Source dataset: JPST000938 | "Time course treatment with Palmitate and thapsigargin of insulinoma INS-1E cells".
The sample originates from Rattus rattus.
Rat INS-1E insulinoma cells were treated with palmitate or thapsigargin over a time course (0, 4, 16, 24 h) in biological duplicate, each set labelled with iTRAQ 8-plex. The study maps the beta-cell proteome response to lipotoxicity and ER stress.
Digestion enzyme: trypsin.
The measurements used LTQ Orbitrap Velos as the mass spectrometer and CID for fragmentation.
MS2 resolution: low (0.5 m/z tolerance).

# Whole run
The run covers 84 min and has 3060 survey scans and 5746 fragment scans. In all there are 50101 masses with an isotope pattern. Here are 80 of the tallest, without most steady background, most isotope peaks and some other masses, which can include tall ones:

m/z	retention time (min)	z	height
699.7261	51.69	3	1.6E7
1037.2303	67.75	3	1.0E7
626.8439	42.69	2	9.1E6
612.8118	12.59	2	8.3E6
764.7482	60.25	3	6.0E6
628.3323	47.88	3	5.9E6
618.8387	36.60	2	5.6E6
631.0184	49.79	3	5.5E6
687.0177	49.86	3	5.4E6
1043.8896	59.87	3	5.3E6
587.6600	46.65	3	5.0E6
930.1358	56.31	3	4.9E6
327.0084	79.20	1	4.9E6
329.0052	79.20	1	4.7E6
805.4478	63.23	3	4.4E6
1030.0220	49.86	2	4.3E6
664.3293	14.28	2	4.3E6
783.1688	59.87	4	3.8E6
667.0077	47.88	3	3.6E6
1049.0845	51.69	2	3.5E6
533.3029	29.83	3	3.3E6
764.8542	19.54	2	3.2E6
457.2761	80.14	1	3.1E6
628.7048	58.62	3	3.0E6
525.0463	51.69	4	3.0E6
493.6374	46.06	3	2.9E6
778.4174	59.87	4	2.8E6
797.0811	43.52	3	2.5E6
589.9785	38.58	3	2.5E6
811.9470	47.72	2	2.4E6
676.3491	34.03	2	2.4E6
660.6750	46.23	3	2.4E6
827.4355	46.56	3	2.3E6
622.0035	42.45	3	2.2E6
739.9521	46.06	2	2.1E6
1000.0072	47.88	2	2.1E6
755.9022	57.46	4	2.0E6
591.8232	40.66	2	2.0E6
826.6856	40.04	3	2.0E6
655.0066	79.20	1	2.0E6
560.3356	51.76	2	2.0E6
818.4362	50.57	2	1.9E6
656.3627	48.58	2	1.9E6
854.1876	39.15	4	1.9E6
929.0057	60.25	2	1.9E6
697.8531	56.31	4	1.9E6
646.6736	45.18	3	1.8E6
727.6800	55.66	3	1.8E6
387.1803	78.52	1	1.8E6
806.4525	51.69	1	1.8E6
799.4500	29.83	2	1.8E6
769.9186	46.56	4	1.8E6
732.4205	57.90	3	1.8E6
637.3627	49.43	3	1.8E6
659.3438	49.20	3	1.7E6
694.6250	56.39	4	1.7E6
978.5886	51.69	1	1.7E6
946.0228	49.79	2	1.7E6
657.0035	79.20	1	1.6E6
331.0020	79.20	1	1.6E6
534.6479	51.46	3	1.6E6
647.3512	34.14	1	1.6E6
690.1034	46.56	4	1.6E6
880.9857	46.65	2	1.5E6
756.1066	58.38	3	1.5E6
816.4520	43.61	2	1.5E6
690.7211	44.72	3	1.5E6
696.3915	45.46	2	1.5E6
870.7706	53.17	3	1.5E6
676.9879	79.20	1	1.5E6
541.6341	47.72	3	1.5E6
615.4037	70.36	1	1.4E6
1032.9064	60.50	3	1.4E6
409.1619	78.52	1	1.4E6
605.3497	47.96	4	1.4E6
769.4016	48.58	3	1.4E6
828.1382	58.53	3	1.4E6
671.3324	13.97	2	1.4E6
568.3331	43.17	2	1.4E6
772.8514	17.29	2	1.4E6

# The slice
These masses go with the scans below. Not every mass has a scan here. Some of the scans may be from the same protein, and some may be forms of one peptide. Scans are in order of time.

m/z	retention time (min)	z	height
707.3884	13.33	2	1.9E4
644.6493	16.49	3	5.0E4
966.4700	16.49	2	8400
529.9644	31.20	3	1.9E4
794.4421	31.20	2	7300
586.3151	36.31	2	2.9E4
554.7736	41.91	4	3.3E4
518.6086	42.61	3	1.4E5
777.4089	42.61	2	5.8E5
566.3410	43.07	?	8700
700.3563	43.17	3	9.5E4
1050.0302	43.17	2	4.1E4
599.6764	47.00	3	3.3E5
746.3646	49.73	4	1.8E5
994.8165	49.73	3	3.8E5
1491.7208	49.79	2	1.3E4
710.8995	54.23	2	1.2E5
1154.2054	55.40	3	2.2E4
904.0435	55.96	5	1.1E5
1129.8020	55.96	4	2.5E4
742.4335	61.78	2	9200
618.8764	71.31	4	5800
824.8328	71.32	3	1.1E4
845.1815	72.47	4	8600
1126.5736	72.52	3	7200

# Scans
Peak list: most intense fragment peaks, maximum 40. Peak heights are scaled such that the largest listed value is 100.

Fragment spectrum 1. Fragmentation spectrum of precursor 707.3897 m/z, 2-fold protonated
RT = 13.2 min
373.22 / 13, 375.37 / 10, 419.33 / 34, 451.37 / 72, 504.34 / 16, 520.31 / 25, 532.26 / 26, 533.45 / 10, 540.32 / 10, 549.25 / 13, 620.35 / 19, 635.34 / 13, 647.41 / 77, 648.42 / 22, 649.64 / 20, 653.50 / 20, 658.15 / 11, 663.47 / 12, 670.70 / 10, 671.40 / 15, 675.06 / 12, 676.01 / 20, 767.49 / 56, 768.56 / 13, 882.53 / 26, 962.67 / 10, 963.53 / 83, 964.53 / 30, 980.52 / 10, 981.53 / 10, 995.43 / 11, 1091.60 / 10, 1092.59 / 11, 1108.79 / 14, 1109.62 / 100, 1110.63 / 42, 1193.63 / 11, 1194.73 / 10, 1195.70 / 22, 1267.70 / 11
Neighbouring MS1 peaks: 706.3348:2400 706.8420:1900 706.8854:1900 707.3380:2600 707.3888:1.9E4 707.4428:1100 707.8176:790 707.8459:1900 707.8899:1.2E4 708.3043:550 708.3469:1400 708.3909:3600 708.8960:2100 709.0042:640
Proposed sequence: (+304.21)-NIDNSDK(+304.21)
Assignment confidence: 98%
Other possibilities: none close
From: BAG cochaperone 2 (Bag2, A0ABK0LSR0, Rattus norvegicus)
Peaks accounted for: 963.53 (b6+), 647.41 (b3+), 451.37 (y1+), 767.49 (y4+), 419.33 (b1+), 964.53 (b6+ isotope), 882.53 (y5+), 532.26 (b2+), 648.42 (b3+ isotope), 653.50 (y3+), 504.34 (a2+), 768.56 (y4+ isotope), 635.34 (y3-H2O+), 375.37 (y4-H2O++), 533.45 (b2+ isotope)

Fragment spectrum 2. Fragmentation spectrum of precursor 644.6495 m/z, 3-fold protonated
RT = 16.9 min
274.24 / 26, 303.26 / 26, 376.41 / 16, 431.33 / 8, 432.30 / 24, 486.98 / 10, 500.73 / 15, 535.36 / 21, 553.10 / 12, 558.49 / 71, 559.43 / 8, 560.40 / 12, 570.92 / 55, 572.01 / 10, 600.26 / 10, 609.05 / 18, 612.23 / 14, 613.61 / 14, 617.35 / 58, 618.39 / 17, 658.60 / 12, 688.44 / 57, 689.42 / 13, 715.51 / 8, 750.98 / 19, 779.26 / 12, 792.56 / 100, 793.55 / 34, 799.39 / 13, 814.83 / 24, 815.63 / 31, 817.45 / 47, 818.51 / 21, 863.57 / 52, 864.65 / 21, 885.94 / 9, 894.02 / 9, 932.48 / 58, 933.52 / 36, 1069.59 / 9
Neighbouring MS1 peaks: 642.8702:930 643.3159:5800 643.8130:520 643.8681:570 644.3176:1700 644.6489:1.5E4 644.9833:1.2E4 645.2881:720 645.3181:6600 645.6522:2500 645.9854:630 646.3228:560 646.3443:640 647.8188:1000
Proposed sequence: (+304.21)-ASTLDAHDEAGGAEQR
Assignment confidence: 99%
Other possibilities: none close
From: Serine/threonine-protein phosphatase 4 regulatory subunit 1 (Ppp4r1, Q8VI02, Rattus norvegicus)
Peaks accounted for: 792.56 (b5+), 558.49 (b8++), 932.48 (y9+), 617.35 (y6+), 688.44 (y7+), 570.92 (y11++), 863.57 (b6+), 817.45 (y8+), 933.52 (y9+ isotope), 793.55 (b5+ isotope), 815.63 (b14++), 303.26 (y2+), 432.30 (y3+), 818.51 (y8+ isotope), 535.36 (y10++), 864.65 (b6+ isotope), 750.98 (b13++), 618.39 (y6+ isotope), 376.41 (b1+), 689.42 (y7+ isotope), 560.40 (y5+), 658.60 (b10++), 779.26 (y15++), 600.26 (y6-NH3+), 1069.59 (y10+), 715.51 (b12++)

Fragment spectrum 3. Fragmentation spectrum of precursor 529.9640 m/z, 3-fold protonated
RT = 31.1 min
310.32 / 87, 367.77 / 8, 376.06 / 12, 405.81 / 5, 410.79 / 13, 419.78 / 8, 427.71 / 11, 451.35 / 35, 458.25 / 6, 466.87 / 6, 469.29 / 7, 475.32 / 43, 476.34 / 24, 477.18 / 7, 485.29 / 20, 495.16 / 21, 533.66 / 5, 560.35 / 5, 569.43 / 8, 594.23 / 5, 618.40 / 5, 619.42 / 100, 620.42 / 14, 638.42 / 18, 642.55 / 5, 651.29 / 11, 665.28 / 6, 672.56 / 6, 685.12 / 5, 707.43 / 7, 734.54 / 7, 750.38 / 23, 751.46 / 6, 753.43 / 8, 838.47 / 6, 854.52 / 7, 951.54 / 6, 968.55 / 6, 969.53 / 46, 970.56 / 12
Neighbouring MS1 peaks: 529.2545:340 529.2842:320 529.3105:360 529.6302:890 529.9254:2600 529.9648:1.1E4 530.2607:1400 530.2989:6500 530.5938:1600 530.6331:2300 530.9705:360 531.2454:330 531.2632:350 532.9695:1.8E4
Proposed sequence: (+304.21)-AVYDTDPAK(+304.21)
Assignment confidence: 99%
Other possibilities: none close
From: Glycolipid transfer protein (GLTP, B0BNM9, Rattus norvegicus)
Peaks accounted for: 619.42 (y3+), 310.32 (y3++), 969.53 (b6+), 475.32 (b2+), 451.35 (y1+), 485.29 (b6++), 638.42 (b3+), 970.56 (b6+ isotope), 427.71 (b5++), 753.43 (b4+), 569.43 (b8++), 367.77 (y4++), 854.52 (b5+), 734.54 (y4+), 951.54 (b6-H2O+), 466.87 (y6-H2O++), 560.35 (b8-H2O++)

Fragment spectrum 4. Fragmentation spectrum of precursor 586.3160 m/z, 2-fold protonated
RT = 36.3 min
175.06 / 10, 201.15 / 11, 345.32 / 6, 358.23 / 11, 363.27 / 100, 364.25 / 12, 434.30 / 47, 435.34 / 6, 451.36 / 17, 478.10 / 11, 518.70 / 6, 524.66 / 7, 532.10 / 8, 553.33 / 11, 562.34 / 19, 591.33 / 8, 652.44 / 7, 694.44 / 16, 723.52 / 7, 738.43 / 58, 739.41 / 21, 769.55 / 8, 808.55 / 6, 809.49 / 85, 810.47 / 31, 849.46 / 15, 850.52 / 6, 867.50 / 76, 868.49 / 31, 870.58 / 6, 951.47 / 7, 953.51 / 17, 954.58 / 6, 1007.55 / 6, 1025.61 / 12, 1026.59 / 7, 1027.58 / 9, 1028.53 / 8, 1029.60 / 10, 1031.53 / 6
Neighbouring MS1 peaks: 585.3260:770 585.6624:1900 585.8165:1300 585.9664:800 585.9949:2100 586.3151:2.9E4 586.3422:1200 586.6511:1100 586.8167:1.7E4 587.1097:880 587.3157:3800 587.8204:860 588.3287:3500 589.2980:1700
Proposed sequence: (+304.21)-EFLDSTR
Assignment confidence: 99%
Other possibilities: none close
From: PML nuclear body scaffold (Pml, F1M589, Rattus norvegicus)
Peaks accounted for: 363.27 (y3+), 809.49 (b4+), 738.43 (y6+), 434.30 (b1+), 810.47 (b4+ isotope), 739.41 (y6+ isotope), 694.44 (b3+), 364.25 (y3+ isotope), 553.33 (a2+), 175.06 (y1+), 591.33 (y5+), 345.32 (y3-H2O+), 435.34 (b1+ isotope)

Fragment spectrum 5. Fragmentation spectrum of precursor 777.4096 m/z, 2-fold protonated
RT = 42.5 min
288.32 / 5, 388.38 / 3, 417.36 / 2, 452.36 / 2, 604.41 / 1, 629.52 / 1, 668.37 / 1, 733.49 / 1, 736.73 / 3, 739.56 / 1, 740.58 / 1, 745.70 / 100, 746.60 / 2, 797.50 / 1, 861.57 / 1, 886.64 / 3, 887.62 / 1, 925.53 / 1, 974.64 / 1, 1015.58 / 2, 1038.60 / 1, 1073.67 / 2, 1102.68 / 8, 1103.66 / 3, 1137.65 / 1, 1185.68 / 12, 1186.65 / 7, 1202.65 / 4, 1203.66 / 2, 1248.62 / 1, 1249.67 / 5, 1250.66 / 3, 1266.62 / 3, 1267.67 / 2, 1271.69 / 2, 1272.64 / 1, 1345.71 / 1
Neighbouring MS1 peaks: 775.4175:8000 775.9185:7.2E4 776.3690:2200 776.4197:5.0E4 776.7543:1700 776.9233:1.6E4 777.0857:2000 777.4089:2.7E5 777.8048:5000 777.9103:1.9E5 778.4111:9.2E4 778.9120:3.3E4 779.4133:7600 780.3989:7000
Proposed sequence: (+304.21)-M(+15.99)SEEQLVELR
Assignment confidence: 99%
Other possibilities: none close
From: Spermatogenesis associated, serine-rich 2 (Spats2, A0A8I6ANK6, Rattus norvegicus)
Peaks accounted for: 1102.68 (y9+), 288.32 (y2+), 1249.67 (b8-NH3+), 1103.66 (y9+ isotope), 1266.62 (b8+), 886.64 (y7+), 1250.66 (b8-NH3+ isotope), 1267.67 (b8+ isotope), 452.36 (b1+), 417.36 (y3+), 1038.60 (b6+), 925.53 (b5+), 1137.65 (b7+), 797.50 (b4+), 887.62 (y7+ isotope)

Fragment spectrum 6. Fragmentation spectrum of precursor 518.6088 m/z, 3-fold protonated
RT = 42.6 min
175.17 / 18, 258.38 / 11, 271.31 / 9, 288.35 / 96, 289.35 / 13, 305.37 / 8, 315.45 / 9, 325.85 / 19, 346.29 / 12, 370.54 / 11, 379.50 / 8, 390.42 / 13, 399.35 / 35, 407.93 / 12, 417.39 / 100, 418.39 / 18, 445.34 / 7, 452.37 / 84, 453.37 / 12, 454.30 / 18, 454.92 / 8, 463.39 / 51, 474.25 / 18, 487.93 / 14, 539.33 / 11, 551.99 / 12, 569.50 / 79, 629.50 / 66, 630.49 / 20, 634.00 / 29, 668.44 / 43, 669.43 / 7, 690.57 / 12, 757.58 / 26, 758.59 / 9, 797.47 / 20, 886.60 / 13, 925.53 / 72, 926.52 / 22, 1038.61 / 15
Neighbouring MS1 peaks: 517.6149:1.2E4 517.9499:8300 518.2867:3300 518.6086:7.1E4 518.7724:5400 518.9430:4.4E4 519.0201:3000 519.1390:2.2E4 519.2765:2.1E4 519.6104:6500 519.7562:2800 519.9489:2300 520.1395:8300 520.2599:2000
The same neutral mass as scan 5, in a different charge state and at about the same time. Shared peaks include scan 5's b1+, b4+, b5+, b6+, y2+, y3+ and y7+.
Proposed sequence: (+304.21)-M(+15.99)SEEQLVELR
Assignment confidence: 99%
Other possibilities: none close
From: Spermatogenesis associated, serine-rich 2 (Spats2, A0A8I6ANK6, Rattus norvegicus)
Peaks accounted for: 417.39 (y3+), 288.35 (y2+), 452.37 (b1+), 569.50 (b7++), 925.53 (b5+), 629.50 (y5+), 463.39 (b5++), 668.44 (b3+), 399.35 (y3-H2O+ or b4++), 634.00 (b8++), 757.58 (y6+), 926.52 (b5+ isotope), 797.47 (b4+), 630.49 (y5+ isotope), 175.17 (y1+), 418.39 (y3+ isotope), 454.30 (b5-H2O++), 1038.61 (b6+), 886.60 (y7+), 551.99 (y9++), 690.57 (b9++), 453.37 (b1+ isotope), 539.33 (b2+), 370.54 (y6-H2O++), 758.59 (y6+ isotope), 271.31 (y2-NH3+), 315.45 (y5++), 379.50 (y6++), 669.43 (b3+ isotope)

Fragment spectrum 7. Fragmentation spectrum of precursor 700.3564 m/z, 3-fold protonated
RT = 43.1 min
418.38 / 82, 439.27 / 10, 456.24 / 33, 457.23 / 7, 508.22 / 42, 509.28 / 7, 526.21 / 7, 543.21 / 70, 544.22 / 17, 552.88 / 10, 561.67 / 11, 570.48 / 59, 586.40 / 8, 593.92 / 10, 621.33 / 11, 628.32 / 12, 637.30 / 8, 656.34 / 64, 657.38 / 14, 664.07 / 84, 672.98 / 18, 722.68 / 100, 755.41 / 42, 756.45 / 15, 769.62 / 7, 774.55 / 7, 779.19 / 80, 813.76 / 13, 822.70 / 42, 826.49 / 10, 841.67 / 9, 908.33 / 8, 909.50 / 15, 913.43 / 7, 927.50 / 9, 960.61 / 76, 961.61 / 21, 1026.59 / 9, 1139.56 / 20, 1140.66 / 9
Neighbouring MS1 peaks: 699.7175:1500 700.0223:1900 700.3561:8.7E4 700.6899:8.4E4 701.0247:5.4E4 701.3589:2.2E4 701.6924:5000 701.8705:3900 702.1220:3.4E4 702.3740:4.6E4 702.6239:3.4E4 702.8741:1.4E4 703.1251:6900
Proposed sequence: (+304.21)-LPATSGEPESAVISNGEH
Assignment confidence: 99%
Other possibilities: none close
From: Hydroxymethylglutaryl-CoA synthase, cytoplasmic (Hmgcs1, P17425, Rattus norvegicus)
Peaks accounted for: 722.68 (b12++), 418.38 (b1+), 779.19 (b13++), 960.61 (b7+), 543.21 (y5+), 656.34 (y6+), 570.48 (y11++), 755.41 (y7+), 822.70 (b14++), 456.24 (y4+), 961.61 (b7+ isotope), 1139.56 (y11+), 672.98 (b11++), 544.22 (y5+ isotope), 657.38 (y6+ isotope), 813.76 (b14-H2O++), 628.32 (b10-H2O++), 439.27 (y4-NH3+), 593.92 (b9++), 826.49 (y8+), 841.67 (y17++), 1140.66 (y11+ isotope), 637.30 (b10++), 586.40 (b3+), 908.33 (b16++), 913.43 (y9+), 774.55 (b5+), 526.21 (y5-NH3+)

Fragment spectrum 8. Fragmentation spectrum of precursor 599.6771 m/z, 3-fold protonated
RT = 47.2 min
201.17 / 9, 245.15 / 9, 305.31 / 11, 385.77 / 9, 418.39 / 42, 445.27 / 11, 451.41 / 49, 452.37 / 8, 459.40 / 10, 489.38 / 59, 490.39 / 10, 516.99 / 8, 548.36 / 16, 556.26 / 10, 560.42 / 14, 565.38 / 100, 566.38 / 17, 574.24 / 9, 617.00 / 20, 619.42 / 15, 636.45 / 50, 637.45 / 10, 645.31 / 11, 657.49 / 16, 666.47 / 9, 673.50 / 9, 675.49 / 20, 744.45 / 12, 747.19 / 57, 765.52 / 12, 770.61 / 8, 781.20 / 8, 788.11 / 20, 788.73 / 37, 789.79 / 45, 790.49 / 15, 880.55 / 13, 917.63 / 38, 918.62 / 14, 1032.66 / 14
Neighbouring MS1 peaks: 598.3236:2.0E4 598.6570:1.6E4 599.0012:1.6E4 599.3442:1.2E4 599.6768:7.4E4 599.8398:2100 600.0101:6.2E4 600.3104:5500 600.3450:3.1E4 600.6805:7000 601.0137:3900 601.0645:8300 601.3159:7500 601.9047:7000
Proposed sequence: (+304.21)-IAVSIEDEANK(+304.21)
Assignment confidence: 99%
Other possibilities: none close
From: Family with sequence similarity 120 member A (Fam120a, D4AB03, Rattus norvegicus)
Peaks accounted for: 565.38 (y2+), 489.38 (b2+), 636.45 (y3+), 451.41 (y1+), 418.39 (b1+), 917.63 (b6+), 788.73 (b5+), 675.49 (b4+), 617.00 (b9++), 566.38 (y2+ isotope), 657.49 (b4-H2O+), 548.36 (y2-NH3+), 619.42 (y3-NH3+), 560.42 (a3+), 918.62 (b6+ isotope), 1032.66 (b7+), 880.55 (y5+), 765.52 (y4+), 637.45 (y3+ isotope), 490.39 (b2+ isotope), 459.40 (b6++), 452.37 (y1+ isotope), 770.61 (b5-H2O+), 516.99 (b7++)

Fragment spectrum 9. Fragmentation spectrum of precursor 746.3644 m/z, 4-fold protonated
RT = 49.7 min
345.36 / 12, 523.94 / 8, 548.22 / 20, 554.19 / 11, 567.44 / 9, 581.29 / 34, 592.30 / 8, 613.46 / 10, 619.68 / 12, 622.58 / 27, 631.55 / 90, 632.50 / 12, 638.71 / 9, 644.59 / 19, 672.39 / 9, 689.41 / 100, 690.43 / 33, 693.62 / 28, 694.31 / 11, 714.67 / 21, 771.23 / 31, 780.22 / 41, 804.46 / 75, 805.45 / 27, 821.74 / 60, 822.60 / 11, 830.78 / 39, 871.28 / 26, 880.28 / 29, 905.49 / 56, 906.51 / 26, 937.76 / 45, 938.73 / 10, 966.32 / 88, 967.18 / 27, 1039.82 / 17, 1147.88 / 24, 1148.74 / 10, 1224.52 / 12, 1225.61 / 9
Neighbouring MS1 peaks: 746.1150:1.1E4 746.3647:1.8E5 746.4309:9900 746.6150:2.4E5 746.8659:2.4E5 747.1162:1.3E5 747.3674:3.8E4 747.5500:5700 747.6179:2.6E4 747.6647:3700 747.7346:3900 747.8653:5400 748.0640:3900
Proposed sequence: (+304.21)-VGETFHASQPSLTVDGFTDPSNSER
Assignment confidence: 99%
Other possibilities: none close
From: Mothers against decapentaplegic homolog 2 (Smad2, O70436, Rattus norvegicus)
Peaks accounted for: 689.41 (y6+), 631.55 (b9++), 966.32 (b16++), 804.46 (y7+), 821.74 (b13-H2O++), 905.49 (y8+), 937.76 (b15++), 780.22 (b12++), 830.78 (b13++), 690.43 (y6+ isotope), 771.23 (b12-H2O++), 880.28 (b14++), 805.45 (y7+ isotope), 906.51 (y8+ isotope), 871.28 (b14-H2O++), 1147.88 (b19++), 1039.82 (b17++), 1224.52 (y11+), 345.36 (y6++), 567.44 (b8++), 672.39 (y6-NH3+), 1225.61 (y11+ isotope), 523.94 (b7++), 592.30 (y5+)

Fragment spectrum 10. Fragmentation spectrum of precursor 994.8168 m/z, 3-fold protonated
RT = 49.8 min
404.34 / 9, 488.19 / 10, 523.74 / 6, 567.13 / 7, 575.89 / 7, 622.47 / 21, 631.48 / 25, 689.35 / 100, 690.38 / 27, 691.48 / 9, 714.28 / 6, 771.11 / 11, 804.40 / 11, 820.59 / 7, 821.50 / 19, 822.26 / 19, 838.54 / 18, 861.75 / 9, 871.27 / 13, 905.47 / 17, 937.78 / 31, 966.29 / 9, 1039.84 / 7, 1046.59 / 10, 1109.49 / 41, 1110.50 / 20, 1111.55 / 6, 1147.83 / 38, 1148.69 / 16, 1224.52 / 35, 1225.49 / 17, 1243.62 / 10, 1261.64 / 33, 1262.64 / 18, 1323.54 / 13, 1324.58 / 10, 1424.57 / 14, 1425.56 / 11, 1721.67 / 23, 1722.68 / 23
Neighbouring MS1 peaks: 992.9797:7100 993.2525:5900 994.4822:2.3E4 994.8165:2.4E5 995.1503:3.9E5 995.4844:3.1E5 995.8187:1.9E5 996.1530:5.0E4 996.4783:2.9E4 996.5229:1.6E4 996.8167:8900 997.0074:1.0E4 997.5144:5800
Same neutral mass as scan 9, in a different charge state and at about the same time. Shared peaks include scan 9's b15++, b16++, b17++, b19++, y6+, y7+, y8+ and y11+.
Proposed sequence: (+304.21)-VGETFHASQPSLTVDGFTDPSNSER
Assignment confidence: 99%
Other possibilities: none close
From: Mothers against decapentaplegic homolog 2 (Smad2, O70436, Rattus norvegicus)
Peaks accounted for: 689.35 (y6+), 1109.49 (y10+), 1147.83 (b19++), 1224.52 (y11+), 1261.64 (b9+ or y23++), 937.78 (b15++), 690.38 (y6+ isotope), 631.48 (b9++), 1721.67 (y16+), 1722.68 (y16+ isotope), 622.47 (b9-H2O++), 1110.50 (y10+ isotope), 821.50 (b13-H2O++), 838.54 (b5+), 1225.49 (y11+ isotope), 905.47 (y8+), 1424.57 (y13+), 1323.54 (y12+), 804.40 (y7+), 771.11 (b12-H2O++), 1425.56 (y13+ isotope), 1243.62 (b9-H2O+), 488.19 (y4-NH3+ or b6++), 1046.59 (b7+), 1324.58 (y12+ isotope), 861.75 (y16++), 966.29 (b16++), 404.34 (b1+), 1039.84 (b17++), 820.59 (b5-H2O+), 567.13 (b8++), 714.28 (b11-H2O++), 523.74 (b7++)

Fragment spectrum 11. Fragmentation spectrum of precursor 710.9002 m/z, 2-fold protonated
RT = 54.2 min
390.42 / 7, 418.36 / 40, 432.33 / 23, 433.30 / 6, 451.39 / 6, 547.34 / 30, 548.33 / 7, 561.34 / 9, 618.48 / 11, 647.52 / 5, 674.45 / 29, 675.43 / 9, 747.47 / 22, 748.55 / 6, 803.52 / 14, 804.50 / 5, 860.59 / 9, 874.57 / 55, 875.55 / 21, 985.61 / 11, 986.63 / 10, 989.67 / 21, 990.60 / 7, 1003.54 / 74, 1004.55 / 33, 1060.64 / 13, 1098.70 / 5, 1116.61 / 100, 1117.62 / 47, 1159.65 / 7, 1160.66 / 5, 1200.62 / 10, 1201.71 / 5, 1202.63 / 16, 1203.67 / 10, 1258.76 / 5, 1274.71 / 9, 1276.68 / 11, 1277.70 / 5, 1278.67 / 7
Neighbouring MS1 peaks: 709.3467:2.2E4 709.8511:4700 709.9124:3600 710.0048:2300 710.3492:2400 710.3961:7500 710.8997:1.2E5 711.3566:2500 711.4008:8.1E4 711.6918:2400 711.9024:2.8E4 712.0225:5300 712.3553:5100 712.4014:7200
Proposed sequence: (+304.21)-LEAELEAVSR
Assignment confidence: 99%
Other possibilities: none close
From: CAP-GLY domain containing linker protein 2 (Clip2, G3V949, Rattus norvegicus)
Peaks accounted for: 1003.54 (y9+), 874.57 (y8+), 418.36 (b1+), 1004.55 (y9+ isotope), 547.34 (b2+), 674.45 (y6+), 432.33 (y4+), 747.47 (b4+), 875.55 (y8+ isotope), 989.67 (b6+), 803.52 (y7+), 1060.64 (b7+), 618.48 (b3+), 985.61 (y9-H2O+), 860.59 (b5+), 675.43 (y6+ isotope), 561.34 (y5+), 990.60 (b6+ isotope), 390.42 (a1+), 548.33 (b2+ isotope), 1159.65 (b8+), 748.55 (b4+ isotope), 433.30 (y4+ isotope), 804.50 (y7+ isotope), 1160.66 (b8+ isotope)

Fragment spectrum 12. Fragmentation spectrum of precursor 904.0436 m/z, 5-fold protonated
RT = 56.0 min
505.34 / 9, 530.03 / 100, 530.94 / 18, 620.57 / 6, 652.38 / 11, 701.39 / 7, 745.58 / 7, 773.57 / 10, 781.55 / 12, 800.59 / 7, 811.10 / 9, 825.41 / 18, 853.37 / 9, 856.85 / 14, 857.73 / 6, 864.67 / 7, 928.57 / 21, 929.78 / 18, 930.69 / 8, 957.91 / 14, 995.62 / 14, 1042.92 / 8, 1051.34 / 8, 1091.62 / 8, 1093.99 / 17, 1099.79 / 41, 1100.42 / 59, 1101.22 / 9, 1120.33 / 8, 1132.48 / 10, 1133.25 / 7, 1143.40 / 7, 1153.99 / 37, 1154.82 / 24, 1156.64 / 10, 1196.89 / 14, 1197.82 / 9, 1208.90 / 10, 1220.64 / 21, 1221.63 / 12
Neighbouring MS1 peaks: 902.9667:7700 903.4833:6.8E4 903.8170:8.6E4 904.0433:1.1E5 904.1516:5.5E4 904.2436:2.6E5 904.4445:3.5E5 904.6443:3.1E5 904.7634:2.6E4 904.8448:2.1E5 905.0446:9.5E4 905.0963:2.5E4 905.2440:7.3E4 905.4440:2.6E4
Proposed sequence: (+304.21)-SIFEM(+15.99)YEPSELESSHLTDQDNEIRATDLPERFQLR
Assignment confidence: 90%
Other possibilities: none close
From: SPT6 homolog, histone chaperone and transcription elongation factor (Supt6h, F1LR36, Rattus norvegicus)
Peaks accounted for: 530.03 (y8++), 1099.79 (y28+++ or y18-H2O++), 1153.99 (b27+++), 928.57 (b5+ or y7-NH3+), 1220.64 (b7+), 957.91 (y24+++), 856.85 (y21+++), 1221.63 (b7+ isotope), 781.55 (b4+), 652.38 (b3+), 1208.90 (b18++), 1156.64 (y9-NH3+), 505.34 (b2+), 811.10 (y20+++), 1051.34 (y17++), 1091.62 (b6+)

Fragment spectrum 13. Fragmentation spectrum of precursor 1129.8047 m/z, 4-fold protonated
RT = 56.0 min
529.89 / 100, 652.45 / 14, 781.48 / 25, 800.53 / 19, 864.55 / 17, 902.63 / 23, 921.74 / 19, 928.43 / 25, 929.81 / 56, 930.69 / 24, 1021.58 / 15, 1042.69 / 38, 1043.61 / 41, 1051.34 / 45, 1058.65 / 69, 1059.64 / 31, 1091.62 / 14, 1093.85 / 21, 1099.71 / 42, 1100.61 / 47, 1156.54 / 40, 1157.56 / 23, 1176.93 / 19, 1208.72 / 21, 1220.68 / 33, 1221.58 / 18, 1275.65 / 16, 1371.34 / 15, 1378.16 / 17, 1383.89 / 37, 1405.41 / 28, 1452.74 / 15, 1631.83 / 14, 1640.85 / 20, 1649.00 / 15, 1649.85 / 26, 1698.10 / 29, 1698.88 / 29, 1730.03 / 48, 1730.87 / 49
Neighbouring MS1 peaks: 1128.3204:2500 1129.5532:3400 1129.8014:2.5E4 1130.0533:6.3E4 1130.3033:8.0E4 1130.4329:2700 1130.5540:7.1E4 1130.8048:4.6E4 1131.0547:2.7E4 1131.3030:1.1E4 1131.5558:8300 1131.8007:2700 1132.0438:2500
Same neutral mass as scan 12, at another charge and at about the same time. Shared peaks include scan 12's b3+, b4+, b6+, b7+, b18++, y8++ and y17++.
Proposed sequence: (+304.21)-SIFEM(+15.99)YEPSELESSHLTDQDNEIRATDLPERFQLR
Assignment confidence: 90%
Other possibilities: none close
From: SPT6 homolog, histone chaperone and transcription elongation factor (Supt6h, F1LR36, Rattus norvegicus)
Peaks accounted for: 529.89 (y8++), 1058.65 (y8+), 929.81 (y15++), 1730.03 (b27++), 1100.61 (b16++), 1051.34 (y17++), 1099.71 (y28+++ or y18-H2O++), 1220.68 (b7+), 1059.64 (y8+ isotope), 781.48 (b4+), 928.43 (b5+), 1208.72 (b18++), 1221.58 (b7+ isotope), 1378.16 (b21-H2O++), 1275.65 (y21-NH3++ or y21-H2O++), 1649.00 (y28++), 1371.34 (y23++), 652.45 (b3+), 1091.62 (b6+)

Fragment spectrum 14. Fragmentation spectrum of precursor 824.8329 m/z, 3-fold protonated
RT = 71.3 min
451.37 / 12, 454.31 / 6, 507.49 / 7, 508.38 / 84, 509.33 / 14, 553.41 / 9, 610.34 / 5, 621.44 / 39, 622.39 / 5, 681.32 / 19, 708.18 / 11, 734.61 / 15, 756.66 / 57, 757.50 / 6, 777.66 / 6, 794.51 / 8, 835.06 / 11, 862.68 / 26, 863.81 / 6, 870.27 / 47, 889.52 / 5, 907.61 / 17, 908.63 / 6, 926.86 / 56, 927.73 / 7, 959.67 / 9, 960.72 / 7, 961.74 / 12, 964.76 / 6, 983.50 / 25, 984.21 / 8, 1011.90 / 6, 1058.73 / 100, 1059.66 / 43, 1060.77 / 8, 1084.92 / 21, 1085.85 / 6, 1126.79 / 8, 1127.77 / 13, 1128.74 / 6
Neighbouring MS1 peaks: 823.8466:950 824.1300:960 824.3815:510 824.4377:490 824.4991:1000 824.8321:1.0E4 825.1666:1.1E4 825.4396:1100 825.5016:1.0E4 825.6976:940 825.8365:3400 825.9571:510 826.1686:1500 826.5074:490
Proposed sequence: (+304.21)-ELVEIAVPENLVGAILGK(+304.21)
Assignment confidence: 90%
Other possibilities: none close
From: NOVA alternative splicing regulator 2 (Nova2, F1M4H5, Rattus norvegicus)
Peaks accounted for: 1058.73 (b7+), 508.38 (y2+), 756.66 (b11++), 926.86 (b15++), 870.27 (b14++), 1059.66 (b7+ isotope), 621.44 (y3+), 862.68 (y6+), 983.50 (b16++), 734.61 (y4+), 509.33 (y2+ isotope), 1127.77 (a8+), 451.37 (y1+), 961.74 (y7+), 708.18 (y11++), 959.67 (b6+), 960.72 (b6+ isotope), 863.81 (y6+ isotope), 622.39 (y3+ isotope)

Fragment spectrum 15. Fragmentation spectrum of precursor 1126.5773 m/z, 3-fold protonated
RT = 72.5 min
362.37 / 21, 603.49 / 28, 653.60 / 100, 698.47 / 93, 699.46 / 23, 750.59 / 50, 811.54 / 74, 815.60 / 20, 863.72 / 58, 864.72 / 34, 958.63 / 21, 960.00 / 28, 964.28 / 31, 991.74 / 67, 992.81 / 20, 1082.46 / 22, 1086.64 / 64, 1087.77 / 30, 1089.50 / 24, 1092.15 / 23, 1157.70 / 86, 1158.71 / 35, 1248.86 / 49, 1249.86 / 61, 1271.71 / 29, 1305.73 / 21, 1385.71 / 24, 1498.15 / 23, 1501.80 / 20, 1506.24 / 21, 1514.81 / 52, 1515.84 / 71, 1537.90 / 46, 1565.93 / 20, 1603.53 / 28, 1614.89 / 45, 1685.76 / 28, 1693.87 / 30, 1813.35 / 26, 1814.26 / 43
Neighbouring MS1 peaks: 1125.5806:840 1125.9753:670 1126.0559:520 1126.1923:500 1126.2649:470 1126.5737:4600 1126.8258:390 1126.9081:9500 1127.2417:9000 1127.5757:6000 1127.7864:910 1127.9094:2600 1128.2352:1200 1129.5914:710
Proposed sequence: (+304.21)-GIQFLQEQGM(+15.99)LGAAVEDIAQFLHQEER
Assignment confidence: 99%
Other possibilities: none close
From: Brefeldin A-inhibited guanine nucleotide-exchange protein 2 (Arfgef2, Q7TSU1, Rattus norvegicus)
Peaks accounted for: 653.60 (b9++), 698.47 (y5+), 1157.70 (y9+), 811.54 (y6+), 991.74 (b6+), 1086.64 (y8+), 863.72 (b5+), 1514.81 (y12+), 750.59 (b4+), 1248.86 (b8+), 1537.90 (b25++), 1158.71 (y9+ isotope), 864.72 (b5+ isotope), 1693.87 (b13+), 1087.77 (y8+ isotope), 603.49 (b3+), 1385.71 (y11+), 699.46 (y5+ isotope), 958.63 (y7+), 362.37 (b1+), 1305.73 (b9+ or y23-H2O++), 992.81 (b6+ isotope), 1565.93 (b11+)

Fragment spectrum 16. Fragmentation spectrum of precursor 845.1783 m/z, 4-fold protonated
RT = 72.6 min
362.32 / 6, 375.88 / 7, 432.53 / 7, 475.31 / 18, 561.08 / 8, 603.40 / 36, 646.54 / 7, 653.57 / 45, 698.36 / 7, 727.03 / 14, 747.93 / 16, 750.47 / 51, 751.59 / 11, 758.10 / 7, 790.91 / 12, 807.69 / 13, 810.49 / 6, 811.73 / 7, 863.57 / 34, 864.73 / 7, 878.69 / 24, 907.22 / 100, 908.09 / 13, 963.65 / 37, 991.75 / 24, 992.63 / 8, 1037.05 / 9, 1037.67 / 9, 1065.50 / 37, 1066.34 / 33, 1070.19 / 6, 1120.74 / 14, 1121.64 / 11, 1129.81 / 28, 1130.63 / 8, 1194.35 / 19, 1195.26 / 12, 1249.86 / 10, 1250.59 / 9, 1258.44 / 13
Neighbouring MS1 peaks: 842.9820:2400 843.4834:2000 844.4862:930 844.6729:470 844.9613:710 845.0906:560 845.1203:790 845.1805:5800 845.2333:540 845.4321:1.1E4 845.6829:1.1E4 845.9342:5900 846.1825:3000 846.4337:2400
The same neutral mass as scan 15, in a different charge state and at about the same time. Recurring here: that scan's b1+, b3+, b4+, b5+, b6+, b9++ and y5+.
Proposed sequence: (+304.21)-GIQFLQEQGM(+15.99)LGAAVEDIAQFLHQEER
Assignment confidence: 99%
Other possibilities: none close
From: Brefeldin A-inhibited guanine nucleotide-exchange protein 2 (Arfgef2, Q7TSU1, Rattus norvegicus)
Peaks accounted for: 907.22 (y16++), 750.47 (b4+), 653.57 (b9++), 963.65 (y17++), 1065.50 (y19++), 603.40 (b3+), 863.57 (b5+), 1129.81 (y20++), 991.75 (b6+), 878.69 (y15++), 1194.35 (y21++), 475.31 (b2+), 727.03 (b10++), 1120.74 (b7+ or y20-H2O++), 807.69 (y13++), 1258.44 (y22++), 751.59 (b4+ isotope), 1037.05 (y18++), 992.63 (b6+ isotope), 375.88 (b4++), 432.53 (b5++), 864.73 (b5+ isotope), 758.10 (y12++), 698.36 (y5+), 362.32 (b1+)

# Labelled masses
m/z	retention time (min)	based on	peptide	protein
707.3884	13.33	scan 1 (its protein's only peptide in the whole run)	(+304.21)-NIDNSDK(+304.21)	Bag2 (rests on one peptide)
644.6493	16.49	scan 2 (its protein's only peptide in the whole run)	(+304.21)-ASTLDAHDEAGGAEQR	Ppp4r1 (rests on one peptide)
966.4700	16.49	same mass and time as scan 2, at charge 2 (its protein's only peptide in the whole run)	(+304.21)-ASTLDAHDEAGGAEQR	Ppp4r1 (rests on one peptide)
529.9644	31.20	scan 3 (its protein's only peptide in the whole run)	(+304.21)-AVYDTDPAK(+304.21)	GLTP (rests on one peptide)
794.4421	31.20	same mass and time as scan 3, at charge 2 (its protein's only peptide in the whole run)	(+304.21)-AVYDTDPAK(+304.21)	GLTP (rests on one peptide)
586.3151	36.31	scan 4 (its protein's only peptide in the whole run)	(+304.21)-EFLDSTR	Pml (rests on one peptide)
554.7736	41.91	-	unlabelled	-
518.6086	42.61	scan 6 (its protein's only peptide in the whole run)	(+304.21)-M(+15.99)SEEQLVELR	Spats2 (rests on one peptide)
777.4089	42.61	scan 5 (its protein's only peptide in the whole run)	(+304.21)-M(+15.99)SEEQLVELR	Spats2 (rests on one peptide)
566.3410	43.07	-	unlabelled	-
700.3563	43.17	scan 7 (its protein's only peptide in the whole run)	(+304.21)-LPATSGEPESAVISNGEH	Hmgcs1 (rests on one peptide)
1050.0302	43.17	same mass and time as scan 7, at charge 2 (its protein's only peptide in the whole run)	(+304.21)-LPATSGEPESAVISNGEH	Hmgcs1 (rests on one peptide)
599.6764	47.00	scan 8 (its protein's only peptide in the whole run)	(+304.21)-IAVSIEDEANK(+304.21)	Fam120a (rests on one peptide)
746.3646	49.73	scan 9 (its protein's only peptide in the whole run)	(+304.21)-VGETFHASQPSLTVDGFTDPSNSER	Smad2 (rests on one peptide)
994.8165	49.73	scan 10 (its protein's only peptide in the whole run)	(+304.21)-VGETFHASQPSLTVDGFTDPSNSER	Smad2 (rests on one peptide)
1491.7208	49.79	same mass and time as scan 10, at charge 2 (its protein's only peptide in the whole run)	(+304.21)-VGETFHASQPSLTVDGFTDPSNSER	Smad2 (rests on one peptide)
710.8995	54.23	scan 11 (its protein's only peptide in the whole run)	(+304.21)-LEAELEAVSR	Clip2 (rests on one peptide)
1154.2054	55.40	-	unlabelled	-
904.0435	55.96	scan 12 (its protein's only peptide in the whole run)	(+304.21)-SIFEM(+15.99)YEPSELESSHLTDQDNEIRATDLPERFQLR	Supt6h (rests on one peptide)
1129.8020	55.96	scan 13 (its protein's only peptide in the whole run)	(+304.21)-SIFEM(+15.99)YEPSELESSHLTDQDNEIRATDLPERFQLR	Supt6h (rests on one peptide)
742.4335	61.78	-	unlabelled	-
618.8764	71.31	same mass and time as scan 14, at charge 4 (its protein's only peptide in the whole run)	(+304.21)-ELVEIAVPENLVGAILGK(+304.21)	Nova2 (rests on one peptide)
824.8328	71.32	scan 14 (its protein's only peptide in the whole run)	(+304.21)-ELVEIAVPENLVGAILGK(+304.21)	Nova2 (rests on one peptide)
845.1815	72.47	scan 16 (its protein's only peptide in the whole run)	(+304.21)-GIQFLQEQGM(+15.99)LGAAVEDIAQFLHQEER	Arfgef2 (rests on one peptide)
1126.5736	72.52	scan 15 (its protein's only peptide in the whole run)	(+304.21)-GIQFLQEQGM(+15.99)LGAAVEDIAQFLHQEER	Arfgef2 (rests on one peptide)